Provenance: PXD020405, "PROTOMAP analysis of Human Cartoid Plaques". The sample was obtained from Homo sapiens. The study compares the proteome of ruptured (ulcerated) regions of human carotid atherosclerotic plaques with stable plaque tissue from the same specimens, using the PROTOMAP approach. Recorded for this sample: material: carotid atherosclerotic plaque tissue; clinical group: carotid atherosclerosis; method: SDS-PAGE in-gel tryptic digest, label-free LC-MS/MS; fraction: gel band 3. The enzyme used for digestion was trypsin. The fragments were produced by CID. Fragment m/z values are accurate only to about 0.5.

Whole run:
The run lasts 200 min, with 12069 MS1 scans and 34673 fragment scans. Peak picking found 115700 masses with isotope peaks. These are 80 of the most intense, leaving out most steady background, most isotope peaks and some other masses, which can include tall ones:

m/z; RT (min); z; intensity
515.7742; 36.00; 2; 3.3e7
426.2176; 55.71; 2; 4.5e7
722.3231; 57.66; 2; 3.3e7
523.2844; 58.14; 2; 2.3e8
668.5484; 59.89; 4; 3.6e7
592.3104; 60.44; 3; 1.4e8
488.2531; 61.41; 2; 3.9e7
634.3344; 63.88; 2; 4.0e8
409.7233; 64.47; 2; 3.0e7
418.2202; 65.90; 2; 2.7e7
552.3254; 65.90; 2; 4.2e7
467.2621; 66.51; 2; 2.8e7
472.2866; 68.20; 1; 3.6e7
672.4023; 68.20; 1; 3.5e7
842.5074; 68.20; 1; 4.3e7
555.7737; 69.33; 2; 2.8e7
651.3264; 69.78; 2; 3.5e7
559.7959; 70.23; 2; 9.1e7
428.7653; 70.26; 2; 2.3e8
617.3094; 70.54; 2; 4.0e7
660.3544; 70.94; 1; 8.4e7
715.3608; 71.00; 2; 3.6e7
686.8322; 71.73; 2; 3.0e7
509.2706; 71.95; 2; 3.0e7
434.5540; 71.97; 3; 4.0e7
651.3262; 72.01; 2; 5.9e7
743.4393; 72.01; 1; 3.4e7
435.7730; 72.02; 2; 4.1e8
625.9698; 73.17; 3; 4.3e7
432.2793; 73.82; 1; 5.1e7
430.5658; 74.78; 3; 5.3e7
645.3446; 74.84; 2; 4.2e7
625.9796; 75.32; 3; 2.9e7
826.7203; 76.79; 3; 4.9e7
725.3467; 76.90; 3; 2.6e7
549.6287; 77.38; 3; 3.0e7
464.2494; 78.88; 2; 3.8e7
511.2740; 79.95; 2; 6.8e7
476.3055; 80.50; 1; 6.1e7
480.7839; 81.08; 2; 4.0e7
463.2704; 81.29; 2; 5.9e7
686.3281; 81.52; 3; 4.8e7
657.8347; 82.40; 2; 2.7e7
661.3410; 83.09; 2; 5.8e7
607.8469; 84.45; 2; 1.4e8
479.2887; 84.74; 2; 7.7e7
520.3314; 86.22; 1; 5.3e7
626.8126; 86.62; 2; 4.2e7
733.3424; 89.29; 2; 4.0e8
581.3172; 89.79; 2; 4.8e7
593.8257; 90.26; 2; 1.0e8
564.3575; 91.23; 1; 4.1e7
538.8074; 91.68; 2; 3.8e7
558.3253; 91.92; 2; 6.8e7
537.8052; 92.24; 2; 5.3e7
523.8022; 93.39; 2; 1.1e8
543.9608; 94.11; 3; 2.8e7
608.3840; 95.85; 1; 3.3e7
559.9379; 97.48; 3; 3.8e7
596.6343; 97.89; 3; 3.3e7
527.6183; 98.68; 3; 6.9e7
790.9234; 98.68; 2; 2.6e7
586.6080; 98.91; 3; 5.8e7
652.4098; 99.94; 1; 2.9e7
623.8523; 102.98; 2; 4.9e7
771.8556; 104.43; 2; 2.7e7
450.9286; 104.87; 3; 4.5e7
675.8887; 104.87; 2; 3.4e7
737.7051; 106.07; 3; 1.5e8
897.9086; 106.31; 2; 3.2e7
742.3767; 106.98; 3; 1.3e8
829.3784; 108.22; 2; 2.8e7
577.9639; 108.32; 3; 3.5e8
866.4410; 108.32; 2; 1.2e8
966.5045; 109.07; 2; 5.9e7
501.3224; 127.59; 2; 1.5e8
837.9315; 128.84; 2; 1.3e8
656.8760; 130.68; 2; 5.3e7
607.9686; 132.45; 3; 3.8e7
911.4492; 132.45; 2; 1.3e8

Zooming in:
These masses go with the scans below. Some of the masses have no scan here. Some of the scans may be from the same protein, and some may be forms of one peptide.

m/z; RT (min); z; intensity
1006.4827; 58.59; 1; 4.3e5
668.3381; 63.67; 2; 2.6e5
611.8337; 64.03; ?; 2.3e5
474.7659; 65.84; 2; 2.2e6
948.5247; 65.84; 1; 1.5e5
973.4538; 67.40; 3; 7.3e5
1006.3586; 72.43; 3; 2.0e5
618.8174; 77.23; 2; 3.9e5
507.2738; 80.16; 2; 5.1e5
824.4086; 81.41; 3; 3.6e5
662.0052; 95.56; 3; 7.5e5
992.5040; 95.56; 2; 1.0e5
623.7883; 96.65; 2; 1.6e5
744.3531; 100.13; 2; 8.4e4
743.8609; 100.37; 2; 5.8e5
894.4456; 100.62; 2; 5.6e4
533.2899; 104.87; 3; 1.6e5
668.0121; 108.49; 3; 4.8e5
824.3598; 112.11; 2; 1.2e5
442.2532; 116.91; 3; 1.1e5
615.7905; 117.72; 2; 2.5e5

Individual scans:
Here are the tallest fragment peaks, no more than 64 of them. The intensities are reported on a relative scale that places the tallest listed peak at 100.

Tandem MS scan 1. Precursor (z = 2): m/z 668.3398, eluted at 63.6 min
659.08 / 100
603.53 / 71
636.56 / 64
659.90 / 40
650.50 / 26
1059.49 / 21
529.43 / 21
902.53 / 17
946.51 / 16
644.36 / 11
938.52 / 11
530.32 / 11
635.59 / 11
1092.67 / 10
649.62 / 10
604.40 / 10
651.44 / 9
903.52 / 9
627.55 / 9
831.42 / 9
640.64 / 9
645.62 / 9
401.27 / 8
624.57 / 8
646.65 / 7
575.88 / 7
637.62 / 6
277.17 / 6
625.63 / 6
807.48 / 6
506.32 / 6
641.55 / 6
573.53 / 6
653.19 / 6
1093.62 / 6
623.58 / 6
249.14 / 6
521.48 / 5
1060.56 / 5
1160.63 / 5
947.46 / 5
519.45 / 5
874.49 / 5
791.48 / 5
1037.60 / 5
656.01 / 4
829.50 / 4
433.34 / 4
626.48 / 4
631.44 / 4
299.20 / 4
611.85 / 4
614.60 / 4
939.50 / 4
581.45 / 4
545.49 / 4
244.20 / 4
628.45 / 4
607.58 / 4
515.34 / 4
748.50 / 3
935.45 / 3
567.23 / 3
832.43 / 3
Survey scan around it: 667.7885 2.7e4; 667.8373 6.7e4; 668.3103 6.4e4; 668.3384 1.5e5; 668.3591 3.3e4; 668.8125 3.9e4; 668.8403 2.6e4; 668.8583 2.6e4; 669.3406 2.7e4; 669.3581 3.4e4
Candidates: {"GQIVFM(+15.99)N(+0.98)REPK": "high"}
Explained peaks: 244.20 (y2) | 299.20 (b3) | 519.45 (y8^2) | 529.43 (y4) | 545.49 (b5) | 575.88 (y9^2) | 644.36 (y5) | 659.08 (precursor-H2O^2) | 791.48 (y6) | 807.48 (b7) | 938.52 (y7) | 939.50 (y7 iso1) | 946.51 (b8-NH3) | 947.46 (b8-NH3 iso1) | 1037.60 (y8) | 1092.67 (b9) | 1093.62 (b9 iso1)

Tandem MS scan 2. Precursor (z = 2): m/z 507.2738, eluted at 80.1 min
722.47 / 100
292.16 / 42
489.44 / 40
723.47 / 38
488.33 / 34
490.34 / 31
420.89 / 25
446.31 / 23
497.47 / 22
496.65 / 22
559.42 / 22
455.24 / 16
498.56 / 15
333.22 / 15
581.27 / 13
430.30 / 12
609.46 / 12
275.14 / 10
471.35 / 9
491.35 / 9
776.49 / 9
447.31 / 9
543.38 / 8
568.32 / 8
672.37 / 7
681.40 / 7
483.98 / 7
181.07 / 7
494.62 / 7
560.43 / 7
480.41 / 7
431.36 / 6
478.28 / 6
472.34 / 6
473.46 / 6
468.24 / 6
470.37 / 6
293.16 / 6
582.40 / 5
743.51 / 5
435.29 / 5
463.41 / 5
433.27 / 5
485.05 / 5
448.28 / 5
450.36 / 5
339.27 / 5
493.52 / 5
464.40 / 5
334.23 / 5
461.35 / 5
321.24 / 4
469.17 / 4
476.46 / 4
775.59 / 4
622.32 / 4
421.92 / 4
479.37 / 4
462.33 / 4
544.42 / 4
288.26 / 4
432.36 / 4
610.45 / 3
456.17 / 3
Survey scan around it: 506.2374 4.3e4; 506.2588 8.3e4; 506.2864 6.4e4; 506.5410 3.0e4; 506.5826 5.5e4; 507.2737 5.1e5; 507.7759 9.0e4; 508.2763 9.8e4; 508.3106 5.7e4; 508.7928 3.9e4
Candidates: {"YQYLLTGR": "high"}
Explained peaks: 275.14 (b2-NH3) | 292.16 (b2) | 333.22 (y3) | 446.31 (y4) | 447.31 (y4 iso1) | 455.24 (b3) | 456.17 (b3 iso1) | 559.42 (y5) | 560.43 (y5 iso1) | 568.32 (b4) | 681.40 (b5) | 722.47 (y6) | 723.47 (y6 iso1)

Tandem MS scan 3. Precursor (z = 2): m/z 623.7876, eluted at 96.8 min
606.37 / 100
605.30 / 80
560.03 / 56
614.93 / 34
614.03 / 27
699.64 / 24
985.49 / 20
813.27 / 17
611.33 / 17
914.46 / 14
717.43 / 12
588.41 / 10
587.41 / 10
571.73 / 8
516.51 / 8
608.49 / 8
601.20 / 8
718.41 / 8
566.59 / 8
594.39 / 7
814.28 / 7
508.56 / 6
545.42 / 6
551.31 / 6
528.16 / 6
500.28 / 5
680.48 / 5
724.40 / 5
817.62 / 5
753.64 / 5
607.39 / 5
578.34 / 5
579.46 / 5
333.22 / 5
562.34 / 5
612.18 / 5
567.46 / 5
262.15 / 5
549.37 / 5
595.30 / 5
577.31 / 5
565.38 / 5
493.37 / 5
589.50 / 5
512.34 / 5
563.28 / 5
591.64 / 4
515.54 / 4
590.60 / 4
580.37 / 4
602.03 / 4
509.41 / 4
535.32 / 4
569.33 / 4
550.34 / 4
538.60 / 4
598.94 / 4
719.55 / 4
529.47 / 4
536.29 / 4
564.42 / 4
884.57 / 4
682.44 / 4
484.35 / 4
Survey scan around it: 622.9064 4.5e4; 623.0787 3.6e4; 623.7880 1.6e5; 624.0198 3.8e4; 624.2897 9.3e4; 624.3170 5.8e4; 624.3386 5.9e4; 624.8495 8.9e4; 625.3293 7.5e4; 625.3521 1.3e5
Candidates: {"NFATM(+15.99)MNFVR": "low", "NFATMM(+15.99)NFVR": "very low"}
The peaks do not settle the modification site.
Explained peaks (best match): 262.15 (b2) | 333.22 (b3) | 535.32 (y4) | 614.93 (precursor-H2O^2) | 813.27 (y6) | 814.28 (y6 iso1) | 914.46 (y7) | 985.49 (y8)

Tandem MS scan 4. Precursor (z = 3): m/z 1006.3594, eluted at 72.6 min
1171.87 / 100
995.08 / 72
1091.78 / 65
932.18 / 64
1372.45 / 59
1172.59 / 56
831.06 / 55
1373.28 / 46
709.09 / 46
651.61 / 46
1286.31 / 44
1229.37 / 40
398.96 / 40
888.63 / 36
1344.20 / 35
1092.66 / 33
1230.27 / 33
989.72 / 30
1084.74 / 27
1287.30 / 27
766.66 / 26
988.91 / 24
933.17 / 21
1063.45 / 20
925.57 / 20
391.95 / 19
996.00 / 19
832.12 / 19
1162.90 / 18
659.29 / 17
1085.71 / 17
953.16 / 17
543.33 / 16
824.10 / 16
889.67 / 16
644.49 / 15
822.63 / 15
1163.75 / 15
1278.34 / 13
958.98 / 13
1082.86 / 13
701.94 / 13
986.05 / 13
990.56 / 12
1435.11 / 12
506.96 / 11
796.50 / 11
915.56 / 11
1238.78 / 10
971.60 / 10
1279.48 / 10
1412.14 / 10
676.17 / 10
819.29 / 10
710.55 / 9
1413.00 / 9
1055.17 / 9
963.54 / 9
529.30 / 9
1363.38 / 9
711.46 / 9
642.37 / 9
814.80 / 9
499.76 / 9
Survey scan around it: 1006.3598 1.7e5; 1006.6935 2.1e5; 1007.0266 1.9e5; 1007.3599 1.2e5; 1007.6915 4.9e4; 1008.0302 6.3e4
Candidates: {"C(+57.02)NGDNDC(+57.02)GDFSDEDDC(+57.02)ESEPR(+14.02)PPC(+57.02)R": "very low", "C(+57.02)NGDNDC(+57.02)GDFSDEDDC(+57.02)E(+14.02)SEPRPPC(+57.02)R": "very low", "C(+57.02)NGDNDC(+57.02)GDFSDEDDC(+57.02)ESE(+14.02)PRPPC(+57.02)R": "very low", "C(+57.02)NGDNDC(+57.02)GDFSDED(+14.02)DC(+57.02)ESEPRPPC(+57.02)R": "very low"}
The peaks do not settle the modification site.
Explained peaks (best match): 398.96 (y6^2) | 506.96 (y8^2) | 529.30 (y4) | 651.61 (y10^2) | 676.17 (b6) | 709.09 (y17^3 or y11^2) | 766.66 (y12^2) | 796.50 (y6) | 819.29 (b7-NH3) | 831.06 (y13^2) | 888.63 (y14^2) | 925.57 (y7) | 932.18 (y15^2) | 953.16 (y24^3) | 1091.78 (y18^2) | 1171.87 (y19^2) | 1229.37 (y20^2) | 1286.31 (y21^2) | 1372.45 (y23^2)

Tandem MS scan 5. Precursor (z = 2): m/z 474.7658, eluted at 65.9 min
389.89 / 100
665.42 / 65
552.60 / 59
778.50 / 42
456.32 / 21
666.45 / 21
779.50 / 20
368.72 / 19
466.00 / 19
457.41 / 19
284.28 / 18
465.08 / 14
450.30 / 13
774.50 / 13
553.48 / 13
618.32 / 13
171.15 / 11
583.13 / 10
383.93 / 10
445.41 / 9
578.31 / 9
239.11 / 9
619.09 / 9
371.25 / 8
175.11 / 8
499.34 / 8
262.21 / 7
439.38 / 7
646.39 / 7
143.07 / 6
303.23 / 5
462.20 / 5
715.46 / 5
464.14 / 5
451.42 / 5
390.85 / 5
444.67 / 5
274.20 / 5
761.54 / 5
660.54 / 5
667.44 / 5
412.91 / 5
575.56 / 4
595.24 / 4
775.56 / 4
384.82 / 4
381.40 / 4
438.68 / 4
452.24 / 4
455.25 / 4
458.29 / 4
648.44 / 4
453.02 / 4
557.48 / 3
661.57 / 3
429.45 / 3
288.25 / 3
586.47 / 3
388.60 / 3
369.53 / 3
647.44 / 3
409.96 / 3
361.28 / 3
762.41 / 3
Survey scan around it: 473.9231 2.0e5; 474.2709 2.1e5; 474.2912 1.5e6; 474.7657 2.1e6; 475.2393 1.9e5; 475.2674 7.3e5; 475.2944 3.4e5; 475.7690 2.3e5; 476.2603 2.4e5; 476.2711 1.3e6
Candidates: {"AVISQFQR": "high"}
Explained peaks: 143.07 (a2) | 171.15 (b2) | 175.11 (y1) | 284.28 (b3) | 303.23 (y2) | 371.25 (b4) | 389.89 (y6^2) | 450.30 (y3) | 451.42 (y3 iso1) | 466.00 (precursor-H2O^2) | 499.34 (b5) | 578.31 (y4) | 646.39 (b6) | 648.44 (y5-NH3) | 665.42 (y5) | 666.45 (y5 iso1) | 761.54 (y6-NH3) | 774.50 (b7) | 775.56 (b7 iso1) | 778.50 (y6) | 779.50 (y6 iso1)

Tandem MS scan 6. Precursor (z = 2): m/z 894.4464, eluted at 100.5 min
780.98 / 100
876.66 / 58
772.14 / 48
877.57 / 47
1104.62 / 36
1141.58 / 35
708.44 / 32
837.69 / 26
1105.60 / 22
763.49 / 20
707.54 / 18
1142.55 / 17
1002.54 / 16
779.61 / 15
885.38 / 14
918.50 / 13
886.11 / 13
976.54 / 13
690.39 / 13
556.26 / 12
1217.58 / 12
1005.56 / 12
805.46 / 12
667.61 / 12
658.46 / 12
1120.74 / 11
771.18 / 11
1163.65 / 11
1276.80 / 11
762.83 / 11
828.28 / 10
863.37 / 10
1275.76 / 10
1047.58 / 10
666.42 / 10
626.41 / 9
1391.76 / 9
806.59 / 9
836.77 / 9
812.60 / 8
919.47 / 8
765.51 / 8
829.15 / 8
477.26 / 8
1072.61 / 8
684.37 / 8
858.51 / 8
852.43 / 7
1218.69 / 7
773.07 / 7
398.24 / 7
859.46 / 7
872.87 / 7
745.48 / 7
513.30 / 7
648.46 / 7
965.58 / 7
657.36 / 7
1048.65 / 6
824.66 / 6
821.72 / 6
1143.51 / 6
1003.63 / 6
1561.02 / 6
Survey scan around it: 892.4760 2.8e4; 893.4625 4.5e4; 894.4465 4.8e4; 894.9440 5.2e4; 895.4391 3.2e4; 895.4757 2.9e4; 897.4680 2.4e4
Candidates: {"DLPETLNELHLDHNK": "fairly high"}
Explained peaks: 398.24 (y3) | 513.30 (y4) | 556.26 (b5) | 626.41 (y5) | 667.61 (y11^2) | 745.48 (y6-H2O) | 763.49 (y6) | 765.51 (b7-H2O) | 858.51 (y7-H2O) | 876.66 (y7) | 885.38 (precursor-H2O^2) | 1005.56 (y8) | 1275.76 (b11)

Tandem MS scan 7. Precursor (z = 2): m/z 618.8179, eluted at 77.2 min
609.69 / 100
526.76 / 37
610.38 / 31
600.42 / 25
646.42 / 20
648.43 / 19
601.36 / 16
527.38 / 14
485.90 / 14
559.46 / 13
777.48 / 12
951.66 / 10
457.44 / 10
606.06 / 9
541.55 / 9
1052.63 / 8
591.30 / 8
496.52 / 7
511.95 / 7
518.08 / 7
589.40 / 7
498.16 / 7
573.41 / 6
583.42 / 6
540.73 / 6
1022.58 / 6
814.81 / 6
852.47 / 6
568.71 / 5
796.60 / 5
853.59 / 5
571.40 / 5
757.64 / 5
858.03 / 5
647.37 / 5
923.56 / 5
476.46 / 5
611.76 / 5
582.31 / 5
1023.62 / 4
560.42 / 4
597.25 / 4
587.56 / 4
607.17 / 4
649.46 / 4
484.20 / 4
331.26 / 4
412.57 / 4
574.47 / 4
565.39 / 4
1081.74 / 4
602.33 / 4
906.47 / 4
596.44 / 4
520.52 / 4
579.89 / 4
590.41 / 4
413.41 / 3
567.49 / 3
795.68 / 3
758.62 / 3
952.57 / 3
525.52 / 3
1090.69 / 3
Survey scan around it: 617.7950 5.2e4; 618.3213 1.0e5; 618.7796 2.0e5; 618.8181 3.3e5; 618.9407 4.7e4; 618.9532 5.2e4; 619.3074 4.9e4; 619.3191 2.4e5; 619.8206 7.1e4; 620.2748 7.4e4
Candidates: {"ALTC(+71.04)EPGYALK": "fairly high"}
Explained peaks: 331.26 (y3) | 526.76 (y9^2) | 571.40 (b5-H2O) | 583.42 (y10^2) | 589.40 (b5) | 609.69 (precursor-H2O^2) | 648.43 (y6) | 649.46 (y6 iso1) | 777.48 (y7) | 906.47 (b8) | 951.66 (y8) | 952.57 (y8 iso1) | 1052.63 (y9) | 1090.69 (b10)

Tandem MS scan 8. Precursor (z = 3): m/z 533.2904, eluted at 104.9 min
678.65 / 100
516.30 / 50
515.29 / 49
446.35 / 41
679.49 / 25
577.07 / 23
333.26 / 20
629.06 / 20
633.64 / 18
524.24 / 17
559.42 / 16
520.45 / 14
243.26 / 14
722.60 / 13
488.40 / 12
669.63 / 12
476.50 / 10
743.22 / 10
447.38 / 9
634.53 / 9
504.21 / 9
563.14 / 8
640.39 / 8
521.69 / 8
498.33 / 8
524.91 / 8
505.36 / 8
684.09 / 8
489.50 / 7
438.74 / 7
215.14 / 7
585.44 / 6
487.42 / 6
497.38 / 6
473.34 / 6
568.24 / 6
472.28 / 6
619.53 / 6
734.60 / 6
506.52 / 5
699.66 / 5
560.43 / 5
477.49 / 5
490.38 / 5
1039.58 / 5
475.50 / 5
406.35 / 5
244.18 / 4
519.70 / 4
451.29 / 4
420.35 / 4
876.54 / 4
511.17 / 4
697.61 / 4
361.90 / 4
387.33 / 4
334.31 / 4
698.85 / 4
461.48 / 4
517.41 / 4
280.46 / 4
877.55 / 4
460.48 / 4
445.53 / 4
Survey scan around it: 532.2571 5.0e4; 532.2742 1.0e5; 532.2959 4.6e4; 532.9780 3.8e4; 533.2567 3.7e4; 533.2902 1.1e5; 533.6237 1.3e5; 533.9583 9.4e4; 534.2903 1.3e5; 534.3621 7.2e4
Relative to scan 2, this peptide measures about 584.32 Da heavier. The peaks in common include scan 2's y3, y4, y5 and y6. Moved by the same mass: that scan's b2 to 876.54 (b7 here), b3 to 1039.58 (b8 here).
Candidates: {"LEVN(+0.98)KYQYLLTGR": "fairly high", "LEVNKYQ(+0.98)YLLTGR": "very low"}
The peaks do not settle the modification site.
Explained peaks (best match): 243.26 (b2) | 333.26 (y3) | 361.90 (y6^2) | 446.35 (y4) | 447.38 (y4 iso1) | 520.45 (b8^2) | 559.42 (y5) | 560.43 (y5 iso1) | 577.07 (b9^2) | 585.44 (b5) | 629.06 (y10^2) | 633.64 (b10^2) | 669.63 (y11-H2O^2) | 678.65 (y11^2) | 684.09 (b11^2) | 722.60 (y6) | 743.22 (y12^2) | 876.54 (b7) | 1039.58 (b8)

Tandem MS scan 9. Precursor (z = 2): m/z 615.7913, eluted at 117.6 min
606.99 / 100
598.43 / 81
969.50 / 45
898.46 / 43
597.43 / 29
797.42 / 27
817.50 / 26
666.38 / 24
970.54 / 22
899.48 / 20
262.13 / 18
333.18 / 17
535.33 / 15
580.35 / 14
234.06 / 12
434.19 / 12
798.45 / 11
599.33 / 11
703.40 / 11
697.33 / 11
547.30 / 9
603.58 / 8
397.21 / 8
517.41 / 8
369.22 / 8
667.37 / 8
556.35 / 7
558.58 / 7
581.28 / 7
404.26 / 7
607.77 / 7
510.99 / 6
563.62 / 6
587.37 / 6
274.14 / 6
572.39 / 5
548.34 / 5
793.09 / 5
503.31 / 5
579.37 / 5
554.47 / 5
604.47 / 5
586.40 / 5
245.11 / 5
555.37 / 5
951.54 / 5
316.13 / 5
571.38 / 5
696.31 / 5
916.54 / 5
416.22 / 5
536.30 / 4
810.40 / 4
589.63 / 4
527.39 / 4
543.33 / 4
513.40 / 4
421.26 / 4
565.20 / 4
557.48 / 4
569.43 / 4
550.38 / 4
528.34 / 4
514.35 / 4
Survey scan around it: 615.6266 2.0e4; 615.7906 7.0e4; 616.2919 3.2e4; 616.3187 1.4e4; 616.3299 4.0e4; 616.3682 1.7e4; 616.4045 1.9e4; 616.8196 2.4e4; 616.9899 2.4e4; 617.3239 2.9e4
Candidates: {"NFATMMNFVR": "high"}
Explained peaks: 234.06 (a2) | 245.11 (b2-NH3) | 262.13 (b2) | 274.14 (y2) | 316.13 (b3-NH3) | 333.18 (b3) | 404.26 (y3-NH3) | 416.22 (b4-H2O) | 421.26 (y3) | 434.19 (b4) | 517.41 (y4-H2O) | 535.33 (y4) | 536.30 (y4 iso1) | 547.30 (b5-H2O) | 565.20 (b5) | 606.99 (precursor-H2O^2) | 666.38 (y5) | 667.37 (y5 iso1) | 696.31 (b6) | 797.42 (y6) | 798.45 (y6 iso1) | 810.40 (b7) | 898.46 (y7) | 899.48 (y7 iso1) | 951.54 (y8-H2O) | 969.50 (y8) | 970.54 (y8 iso1)

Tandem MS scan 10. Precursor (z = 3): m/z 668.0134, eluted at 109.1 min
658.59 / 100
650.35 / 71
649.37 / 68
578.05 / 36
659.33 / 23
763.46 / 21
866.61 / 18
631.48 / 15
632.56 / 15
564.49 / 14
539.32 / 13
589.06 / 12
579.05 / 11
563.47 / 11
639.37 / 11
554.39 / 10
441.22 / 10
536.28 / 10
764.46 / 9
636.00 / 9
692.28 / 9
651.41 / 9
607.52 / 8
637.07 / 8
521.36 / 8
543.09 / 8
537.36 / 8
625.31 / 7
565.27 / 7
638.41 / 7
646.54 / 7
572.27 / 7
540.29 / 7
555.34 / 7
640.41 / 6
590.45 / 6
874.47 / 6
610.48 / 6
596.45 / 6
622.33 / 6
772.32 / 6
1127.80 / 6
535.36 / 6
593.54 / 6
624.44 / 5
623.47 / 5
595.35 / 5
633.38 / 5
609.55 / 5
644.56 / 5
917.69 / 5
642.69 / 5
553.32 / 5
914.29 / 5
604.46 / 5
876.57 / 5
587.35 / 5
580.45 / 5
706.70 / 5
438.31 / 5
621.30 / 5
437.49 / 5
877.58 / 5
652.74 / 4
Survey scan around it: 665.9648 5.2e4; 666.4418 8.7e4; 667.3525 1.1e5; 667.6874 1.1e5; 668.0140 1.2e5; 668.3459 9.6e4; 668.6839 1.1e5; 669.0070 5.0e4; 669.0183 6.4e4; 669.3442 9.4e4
Candidates: no confident match

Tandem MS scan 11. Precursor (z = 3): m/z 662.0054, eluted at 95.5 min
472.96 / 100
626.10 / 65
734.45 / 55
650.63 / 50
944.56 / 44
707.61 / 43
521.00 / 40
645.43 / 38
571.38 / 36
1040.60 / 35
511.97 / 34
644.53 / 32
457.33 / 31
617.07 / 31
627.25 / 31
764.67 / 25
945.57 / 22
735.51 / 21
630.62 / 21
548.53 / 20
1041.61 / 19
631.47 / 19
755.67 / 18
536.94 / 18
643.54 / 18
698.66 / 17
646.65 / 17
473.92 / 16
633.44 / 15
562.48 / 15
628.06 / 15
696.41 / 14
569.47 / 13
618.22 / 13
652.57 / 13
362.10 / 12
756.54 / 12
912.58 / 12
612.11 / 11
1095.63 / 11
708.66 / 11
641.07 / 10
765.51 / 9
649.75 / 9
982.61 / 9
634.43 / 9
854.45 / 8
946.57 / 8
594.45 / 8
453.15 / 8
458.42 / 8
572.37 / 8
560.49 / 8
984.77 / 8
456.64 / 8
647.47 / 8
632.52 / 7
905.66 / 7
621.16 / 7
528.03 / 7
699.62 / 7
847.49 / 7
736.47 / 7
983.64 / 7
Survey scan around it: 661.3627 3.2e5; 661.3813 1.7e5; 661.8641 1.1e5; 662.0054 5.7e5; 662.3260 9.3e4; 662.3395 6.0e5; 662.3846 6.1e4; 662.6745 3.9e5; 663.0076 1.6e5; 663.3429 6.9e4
Candidates: {"GHLFLQTDQPIYNPGQR": "high"}
Explained peaks: 457.33 (y4) | 458.42 (y4 iso1) | 472.96 (y8^2) | 511.97 (b9-H2O^2) | 521.00 (b9^2) | 528.03 (y9-H2O^2) | 536.94 (y9^2) | 560.49 (b10-H2O^2) | 569.47 (b10^2) | 571.38 (y5) | 572.37 (y5 iso1) | 594.45 (y10^2) | 617.07 (b11-H2O^2) | 626.10 (b11^2) | 696.41 (b6) | 698.66 (b12-H2O^2) | 707.61 (b12^2) | 734.45 (y6) | 735.51 (y6 iso1) | 755.67 (b13-H2O^2) | 764.67 (b13^2) | 847.49 (y7) | 905.66 (b16^2) | 912.58 (b8) | 944.56 (y8) | 945.57 (y8 iso1) | 1040.60 (b9) | 1041.61 (b9 iso1)

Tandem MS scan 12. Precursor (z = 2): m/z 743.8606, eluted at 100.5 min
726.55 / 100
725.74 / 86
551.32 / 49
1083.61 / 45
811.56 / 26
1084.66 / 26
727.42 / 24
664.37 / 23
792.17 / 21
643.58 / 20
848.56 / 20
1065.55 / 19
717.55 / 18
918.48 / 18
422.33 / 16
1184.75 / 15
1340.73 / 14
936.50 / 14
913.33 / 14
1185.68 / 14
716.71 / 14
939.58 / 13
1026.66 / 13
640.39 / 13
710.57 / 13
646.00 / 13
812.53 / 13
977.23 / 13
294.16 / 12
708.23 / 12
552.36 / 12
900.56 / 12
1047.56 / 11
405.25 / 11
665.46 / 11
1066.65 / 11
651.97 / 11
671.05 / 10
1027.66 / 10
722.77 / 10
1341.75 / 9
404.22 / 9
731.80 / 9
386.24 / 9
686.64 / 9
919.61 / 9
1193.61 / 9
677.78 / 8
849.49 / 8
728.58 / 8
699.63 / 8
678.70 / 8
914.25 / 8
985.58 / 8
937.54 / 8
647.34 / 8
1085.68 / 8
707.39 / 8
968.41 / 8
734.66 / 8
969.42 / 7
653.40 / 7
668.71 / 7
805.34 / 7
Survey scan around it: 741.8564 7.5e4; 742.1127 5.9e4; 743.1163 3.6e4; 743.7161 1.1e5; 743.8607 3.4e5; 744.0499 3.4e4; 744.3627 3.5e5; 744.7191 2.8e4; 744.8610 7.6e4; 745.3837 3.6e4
Candidates: {"GGSTTGSQFLEQFK": "high"}
Explained peaks: 294.16 (y2) | 386.24 (b5-H2O) | 404.22 (b5) | 405.25 (y3-NH3) | 422.33 (y3) | 551.32 (y4) | 552.36 (y4 iso1) | 643.58 (y11^2) | 647.34 (y5-NH3) | 664.37 (y5) | 665.46 (y5 iso1) | 805.34 (b9-H2O) | 811.56 (y6) | 812.53 (y6 iso1) | 918.48 (b10-H2O) | 919.61 (b10-H2O iso1) | 936.50 (b10) | 937.54 (b10 iso1) | 939.58 (y7) | 1026.66 (y8) | 1027.66 (y8 iso1) | 1047.56 (b11-H2O) | 1065.55 (b11) | 1066.65 (b11 iso1) | 1083.61 (y9) | 1084.66 (y9 iso1) | 1184.75 (y10) | 1185.68 (y10 iso1) | 1193.61 (b12) | 1340.73 (b13) | 1341.75 (b13 iso1)

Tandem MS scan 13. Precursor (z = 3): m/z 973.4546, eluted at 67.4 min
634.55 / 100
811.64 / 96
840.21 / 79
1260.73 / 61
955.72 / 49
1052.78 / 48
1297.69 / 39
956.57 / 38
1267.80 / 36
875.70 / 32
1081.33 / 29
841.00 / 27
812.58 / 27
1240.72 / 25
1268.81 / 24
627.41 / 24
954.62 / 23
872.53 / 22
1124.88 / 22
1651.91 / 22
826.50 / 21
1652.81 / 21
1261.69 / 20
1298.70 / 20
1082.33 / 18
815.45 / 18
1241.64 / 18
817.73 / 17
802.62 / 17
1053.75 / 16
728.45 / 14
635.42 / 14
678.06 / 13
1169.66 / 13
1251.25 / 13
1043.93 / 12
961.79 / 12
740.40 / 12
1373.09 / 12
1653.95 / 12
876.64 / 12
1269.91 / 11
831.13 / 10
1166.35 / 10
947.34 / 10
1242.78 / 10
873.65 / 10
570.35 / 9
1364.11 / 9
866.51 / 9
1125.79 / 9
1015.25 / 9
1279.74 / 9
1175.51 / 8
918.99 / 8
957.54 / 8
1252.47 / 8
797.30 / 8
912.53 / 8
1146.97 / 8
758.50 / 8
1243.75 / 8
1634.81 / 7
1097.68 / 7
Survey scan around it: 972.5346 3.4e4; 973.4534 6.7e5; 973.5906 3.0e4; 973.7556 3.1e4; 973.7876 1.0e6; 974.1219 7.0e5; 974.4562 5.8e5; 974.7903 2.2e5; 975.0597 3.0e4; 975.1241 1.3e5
Candidates: {"GPTGSP(+15.99)GTSGPP(+15.99)GSAGPP(+15.99)GSP(+15.99)GPQGSTGPQGIR": "low"}
Explained peaks: 570.35 (y5 or b7) | 627.41 (y6) | 634.55 (y13^2) | 678.06 (y14^2) | 728.45 (y7) | 740.40 (b9-H2O) | 758.50 (b9) | 811.64 (y17^2) | 815.45 (y8 or b10) | 817.73 (b20-H2O^2) | 826.50 (b20^2) | 840.21 (y18^2) | 872.53 (y9) | 873.65 (y9 iso1) | 875.70 (y19^2) | 912.53 (b11) | 918.99 (y20^2) | 1015.25 (b24-H2O^2) | 1052.78 (y23^2 or b25^2) | 1081.33 (y24^2) | 1097.68 (y11) | 1124.88 (y25^2) | 1146.97 (b27^2) | 1166.35 (b28-H2O^2 or y26-H2O^2) | 1169.66 (b14) | 1175.51 (y26^2 or b28^2) | 1240.72 (b15) | 1241.64 (b15 iso1) | 1267.80 (y13) | 1268.81 (y13 iso1) | 1297.69 (b16) | 1298.70 (b16 iso1) | 1373.09 (b32^2) | 1651.91 (b20) | 1652.81 (b20 iso1)

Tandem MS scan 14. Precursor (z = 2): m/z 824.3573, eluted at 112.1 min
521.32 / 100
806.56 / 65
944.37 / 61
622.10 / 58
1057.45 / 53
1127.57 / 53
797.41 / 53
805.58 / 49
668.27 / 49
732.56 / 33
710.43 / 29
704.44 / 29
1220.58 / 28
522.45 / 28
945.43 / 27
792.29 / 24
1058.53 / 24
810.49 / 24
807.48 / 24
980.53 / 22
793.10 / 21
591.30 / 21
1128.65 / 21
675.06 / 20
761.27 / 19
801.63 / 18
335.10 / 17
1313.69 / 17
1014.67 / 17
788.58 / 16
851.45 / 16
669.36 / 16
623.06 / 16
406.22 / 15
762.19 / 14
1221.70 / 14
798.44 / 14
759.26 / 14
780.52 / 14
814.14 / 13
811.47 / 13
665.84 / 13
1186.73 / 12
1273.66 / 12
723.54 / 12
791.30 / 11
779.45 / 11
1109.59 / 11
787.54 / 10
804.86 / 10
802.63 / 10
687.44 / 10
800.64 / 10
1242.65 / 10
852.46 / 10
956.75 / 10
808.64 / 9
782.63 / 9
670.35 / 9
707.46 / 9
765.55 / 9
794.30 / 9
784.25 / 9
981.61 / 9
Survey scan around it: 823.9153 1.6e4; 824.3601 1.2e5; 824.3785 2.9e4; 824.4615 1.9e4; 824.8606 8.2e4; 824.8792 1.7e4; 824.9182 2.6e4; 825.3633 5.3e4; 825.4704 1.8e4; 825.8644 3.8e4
Candidates: {"ALDQYLM(+15.99)EFN(+0.98)AC(+57.02)R": "high"}
Explained peaks: 335.10 (y2) | 406.22 (y3) | 521.32 (y4) | 522.45 (y4 iso1) | 591.30 (b5) | 668.27 (y5) | 669.36 (y5 iso1) | 675.06 (y10^2) | 687.44 (b6-NH3) | 704.44 (b6) | 732.56 (y11^2) | 797.41 (y6) | 798.44 (y6 iso1) | 851.45 (b7) | 852.46 (b7 iso1) | 944.37 (y7) | 945.43 (y7 iso1) | 980.53 (b8) | 981.61 (b8 iso1) | 1057.45 (y8) | 1058.53 (y8 iso1) | 1109.59 (b9-H2O) | 1127.57 (b9) | 1128.65 (b9 iso1) | 1220.58 (y9) | 1221.70 (y9 iso1) | 1242.65 (b10) | 1313.69 (b11)

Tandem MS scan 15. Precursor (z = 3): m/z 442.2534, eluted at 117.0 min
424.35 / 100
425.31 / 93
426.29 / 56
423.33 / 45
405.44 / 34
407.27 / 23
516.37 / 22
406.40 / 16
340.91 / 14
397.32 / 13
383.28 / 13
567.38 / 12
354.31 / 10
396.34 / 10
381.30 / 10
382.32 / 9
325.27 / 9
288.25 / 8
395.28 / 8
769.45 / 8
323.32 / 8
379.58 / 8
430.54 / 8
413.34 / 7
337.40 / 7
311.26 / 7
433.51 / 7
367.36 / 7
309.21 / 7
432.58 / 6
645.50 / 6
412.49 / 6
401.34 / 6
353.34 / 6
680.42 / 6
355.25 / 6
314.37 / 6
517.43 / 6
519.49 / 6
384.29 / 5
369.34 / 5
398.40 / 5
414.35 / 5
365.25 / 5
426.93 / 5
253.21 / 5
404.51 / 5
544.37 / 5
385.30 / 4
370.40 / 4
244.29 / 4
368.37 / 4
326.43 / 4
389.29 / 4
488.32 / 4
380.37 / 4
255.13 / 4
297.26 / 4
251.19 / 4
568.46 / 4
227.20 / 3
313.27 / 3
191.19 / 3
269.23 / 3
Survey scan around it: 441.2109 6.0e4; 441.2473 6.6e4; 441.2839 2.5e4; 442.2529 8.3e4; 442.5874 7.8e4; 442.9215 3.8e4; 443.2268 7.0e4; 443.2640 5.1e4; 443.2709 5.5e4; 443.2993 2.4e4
Candidates: none found

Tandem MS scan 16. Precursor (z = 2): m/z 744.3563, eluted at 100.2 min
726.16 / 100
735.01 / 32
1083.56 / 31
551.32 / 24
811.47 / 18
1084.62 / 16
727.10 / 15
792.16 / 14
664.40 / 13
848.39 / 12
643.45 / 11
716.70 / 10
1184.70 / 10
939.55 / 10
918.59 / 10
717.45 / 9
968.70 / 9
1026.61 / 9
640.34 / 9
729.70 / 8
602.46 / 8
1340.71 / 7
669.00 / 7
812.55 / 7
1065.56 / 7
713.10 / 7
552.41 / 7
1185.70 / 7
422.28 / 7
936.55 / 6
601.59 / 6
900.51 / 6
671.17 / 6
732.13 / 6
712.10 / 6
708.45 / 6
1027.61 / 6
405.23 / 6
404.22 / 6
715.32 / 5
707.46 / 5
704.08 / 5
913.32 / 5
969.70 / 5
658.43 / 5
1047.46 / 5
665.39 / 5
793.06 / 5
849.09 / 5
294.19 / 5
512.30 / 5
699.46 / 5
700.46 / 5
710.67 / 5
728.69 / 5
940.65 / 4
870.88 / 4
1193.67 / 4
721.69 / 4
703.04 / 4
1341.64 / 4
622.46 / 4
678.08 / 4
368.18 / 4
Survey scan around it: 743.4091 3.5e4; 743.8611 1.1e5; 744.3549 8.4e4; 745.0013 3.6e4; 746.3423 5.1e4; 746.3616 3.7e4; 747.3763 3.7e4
Candidates: {"GGSTTGSQFLEQFK isolated at M+1": "fairly high"}
Explained peaks: 294.19 (y2) | 404.22 (b5) | 405.23 (y3-NH3) | 422.28 (y3) | 551.32 (y4) | 552.41 (y4 iso1) | 643.45 (y11^2) | 658.43 (b8-H2O) | 664.40 (y5) | 665.39 (y5 iso1) | 735.01 (precursor-H2O^2) | 811.47 (y6) | 812.55 (y6 iso1) | 918.59 (b10-H2O) | 936.55 (b10) | 939.55 (y7) | 940.65 (y7 iso1) | 1026.61 (y8) | 1027.61 (y8 iso1) | 1047.46 (b11-H2O) | 1083.56 (y9) | 1084.62 (y9 iso1) | 1184.70 (y10) | 1185.70 (y10 iso1) | 1193.67 (b12) | 1340.71 (b13) | 1341.64 (b13 iso1)

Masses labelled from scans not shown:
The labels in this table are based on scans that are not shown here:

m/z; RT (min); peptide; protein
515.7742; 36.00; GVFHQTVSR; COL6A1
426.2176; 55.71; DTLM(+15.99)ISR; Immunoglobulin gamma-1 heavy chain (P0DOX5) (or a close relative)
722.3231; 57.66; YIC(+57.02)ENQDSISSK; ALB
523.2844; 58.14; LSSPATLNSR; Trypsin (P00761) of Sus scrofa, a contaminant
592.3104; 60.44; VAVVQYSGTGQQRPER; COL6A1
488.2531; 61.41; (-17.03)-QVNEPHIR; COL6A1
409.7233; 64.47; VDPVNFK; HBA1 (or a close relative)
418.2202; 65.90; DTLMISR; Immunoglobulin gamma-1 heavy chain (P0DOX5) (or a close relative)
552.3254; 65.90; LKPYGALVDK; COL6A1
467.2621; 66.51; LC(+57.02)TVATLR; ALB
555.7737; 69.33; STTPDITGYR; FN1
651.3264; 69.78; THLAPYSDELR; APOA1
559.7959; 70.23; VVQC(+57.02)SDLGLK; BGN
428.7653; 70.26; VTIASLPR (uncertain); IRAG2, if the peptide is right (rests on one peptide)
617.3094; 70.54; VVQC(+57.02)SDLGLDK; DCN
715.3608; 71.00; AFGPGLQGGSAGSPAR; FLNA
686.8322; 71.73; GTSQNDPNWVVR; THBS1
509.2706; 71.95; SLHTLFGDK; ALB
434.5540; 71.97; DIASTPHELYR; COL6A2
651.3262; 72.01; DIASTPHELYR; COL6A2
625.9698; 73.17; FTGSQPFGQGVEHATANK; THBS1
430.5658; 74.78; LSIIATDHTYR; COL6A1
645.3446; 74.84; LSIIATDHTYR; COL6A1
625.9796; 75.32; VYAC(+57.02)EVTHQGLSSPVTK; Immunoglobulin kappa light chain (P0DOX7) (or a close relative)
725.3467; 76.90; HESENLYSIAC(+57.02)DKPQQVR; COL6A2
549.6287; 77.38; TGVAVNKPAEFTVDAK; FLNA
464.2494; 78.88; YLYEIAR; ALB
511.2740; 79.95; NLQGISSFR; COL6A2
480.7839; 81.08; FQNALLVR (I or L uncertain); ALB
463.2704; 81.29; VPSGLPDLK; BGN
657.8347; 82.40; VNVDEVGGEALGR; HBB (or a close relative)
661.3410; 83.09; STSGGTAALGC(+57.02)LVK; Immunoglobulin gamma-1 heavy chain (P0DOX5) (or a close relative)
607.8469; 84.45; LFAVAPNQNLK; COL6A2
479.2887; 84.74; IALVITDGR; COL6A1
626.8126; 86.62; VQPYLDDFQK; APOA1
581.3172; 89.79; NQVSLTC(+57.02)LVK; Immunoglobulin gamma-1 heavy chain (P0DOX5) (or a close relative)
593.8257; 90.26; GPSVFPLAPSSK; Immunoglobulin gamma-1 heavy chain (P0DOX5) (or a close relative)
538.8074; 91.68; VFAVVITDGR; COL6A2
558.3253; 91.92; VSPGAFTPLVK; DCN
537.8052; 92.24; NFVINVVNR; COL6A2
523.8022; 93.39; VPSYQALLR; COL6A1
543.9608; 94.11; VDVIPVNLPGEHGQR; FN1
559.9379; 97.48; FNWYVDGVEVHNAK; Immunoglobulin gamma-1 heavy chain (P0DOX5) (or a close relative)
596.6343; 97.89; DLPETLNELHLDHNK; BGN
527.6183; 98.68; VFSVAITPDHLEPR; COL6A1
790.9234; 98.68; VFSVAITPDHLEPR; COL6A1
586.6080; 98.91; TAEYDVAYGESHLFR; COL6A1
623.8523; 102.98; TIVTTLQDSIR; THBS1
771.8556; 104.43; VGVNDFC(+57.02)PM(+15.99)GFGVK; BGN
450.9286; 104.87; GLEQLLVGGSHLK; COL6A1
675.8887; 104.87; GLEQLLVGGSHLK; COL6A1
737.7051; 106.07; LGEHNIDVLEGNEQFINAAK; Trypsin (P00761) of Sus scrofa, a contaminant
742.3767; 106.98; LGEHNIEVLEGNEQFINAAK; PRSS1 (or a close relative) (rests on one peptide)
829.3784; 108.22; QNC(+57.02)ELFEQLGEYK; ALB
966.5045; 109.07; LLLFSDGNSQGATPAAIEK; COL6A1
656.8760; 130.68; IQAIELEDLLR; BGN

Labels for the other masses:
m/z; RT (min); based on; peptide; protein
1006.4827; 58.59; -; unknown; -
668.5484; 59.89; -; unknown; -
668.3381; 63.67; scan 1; GQIVFM(+15.99)N(+0.98)REPK; C4B (or a close relative)
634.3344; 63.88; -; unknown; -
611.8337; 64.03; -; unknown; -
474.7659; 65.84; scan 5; AVISQFQR; ITGAX
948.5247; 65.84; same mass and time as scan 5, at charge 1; AVISQFQR; ITGAX
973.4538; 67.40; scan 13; GPTGSP(+15.99)GTSGPP(+15.99)GSAGPP(+15.99)GSP(+15.99)GPQGSTGPQGIR (uncertain); COL5A2, if the peptide is right
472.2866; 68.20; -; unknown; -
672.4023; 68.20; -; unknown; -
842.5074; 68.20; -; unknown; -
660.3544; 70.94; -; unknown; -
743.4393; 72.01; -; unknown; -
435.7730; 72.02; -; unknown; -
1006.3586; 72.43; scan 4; C(+57.02)NGDNDC(+57.02)GDFSDEDDC(+57.02)ESEPR(+14.02)PPC(+57.02)R (only a guess); C9, if the peptide is right
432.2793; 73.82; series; probably a PEG-type polymer or detergent, in a series 44.026 Da apart in neutral mass; -
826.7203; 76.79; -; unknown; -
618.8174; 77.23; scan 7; ALTC(+71.04)EPGYALK; FBLN2
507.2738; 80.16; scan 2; YQYLLTGR; TIMP3
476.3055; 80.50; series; probably a PEG-type polymer or detergent, in a series 44.026 Da apart in neutral mass; -
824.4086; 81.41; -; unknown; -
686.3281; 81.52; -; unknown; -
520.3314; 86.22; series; probably a PEG-type polymer or detergent, in a series 44.026 Da apart in neutral mass; -
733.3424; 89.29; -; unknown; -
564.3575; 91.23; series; probably a PEG-type polymer or detergent, in a series 44.026 Da apart in neutral mass; -
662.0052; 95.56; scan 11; GHLFLQTDQPIYNPGQR; C4B (or a close relative)
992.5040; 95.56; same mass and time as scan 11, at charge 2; GHLFLQTDQPIYNPGQR; C4B (or a close relative)
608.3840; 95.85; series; probably a PEG-type polymer or detergent, in a series 44.026 Da apart in neutral mass; -
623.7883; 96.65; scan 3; NFATM(+15.99)MNFVR (site uncertain); ITGAX
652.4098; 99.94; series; probably a PEG-type polymer or detergent, in a series 44.026 Da apart in neutral mass; -
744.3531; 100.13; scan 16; GGSTTGSQFLEQFK isolated at M+1; UBAP2L
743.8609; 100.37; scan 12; GGSTTGSQFLEQFK; UBAP2L
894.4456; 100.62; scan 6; DLPETLNELHLDHNK; BGN
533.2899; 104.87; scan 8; LEVN(+0.98)KYQYLLTGR (site uncertain); TIMP3
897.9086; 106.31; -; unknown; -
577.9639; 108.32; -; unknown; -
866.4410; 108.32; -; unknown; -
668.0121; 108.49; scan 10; unknown; -
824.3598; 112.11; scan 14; ALDQYLM(+15.99)EFN(+0.98)AC(+57.02)R; C8A
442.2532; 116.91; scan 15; unknown; -
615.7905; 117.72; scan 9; NFATMMNFVR; ITGAX
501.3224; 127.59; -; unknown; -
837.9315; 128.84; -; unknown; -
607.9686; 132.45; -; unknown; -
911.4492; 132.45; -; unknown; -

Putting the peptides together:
- Scans 1 and 11: 2 peptides of Complement C4-B (C4B, P0C0L5). These scans cover residues 139-155 and 513-523 of its 1744 residues. Each could also come from a close relative.
- Scans 2 and 8: 2 peptides of Metalloproteinase inhibitor 3 (TIMP3, P35625). These scans cover residues 95-107 of its 211 residues.
- Scans 3, 5 and 9: 2 peptides of Integrin alpha-X (ITGAX, P20702). These scans cover residues 166-183 of its 1163 residues.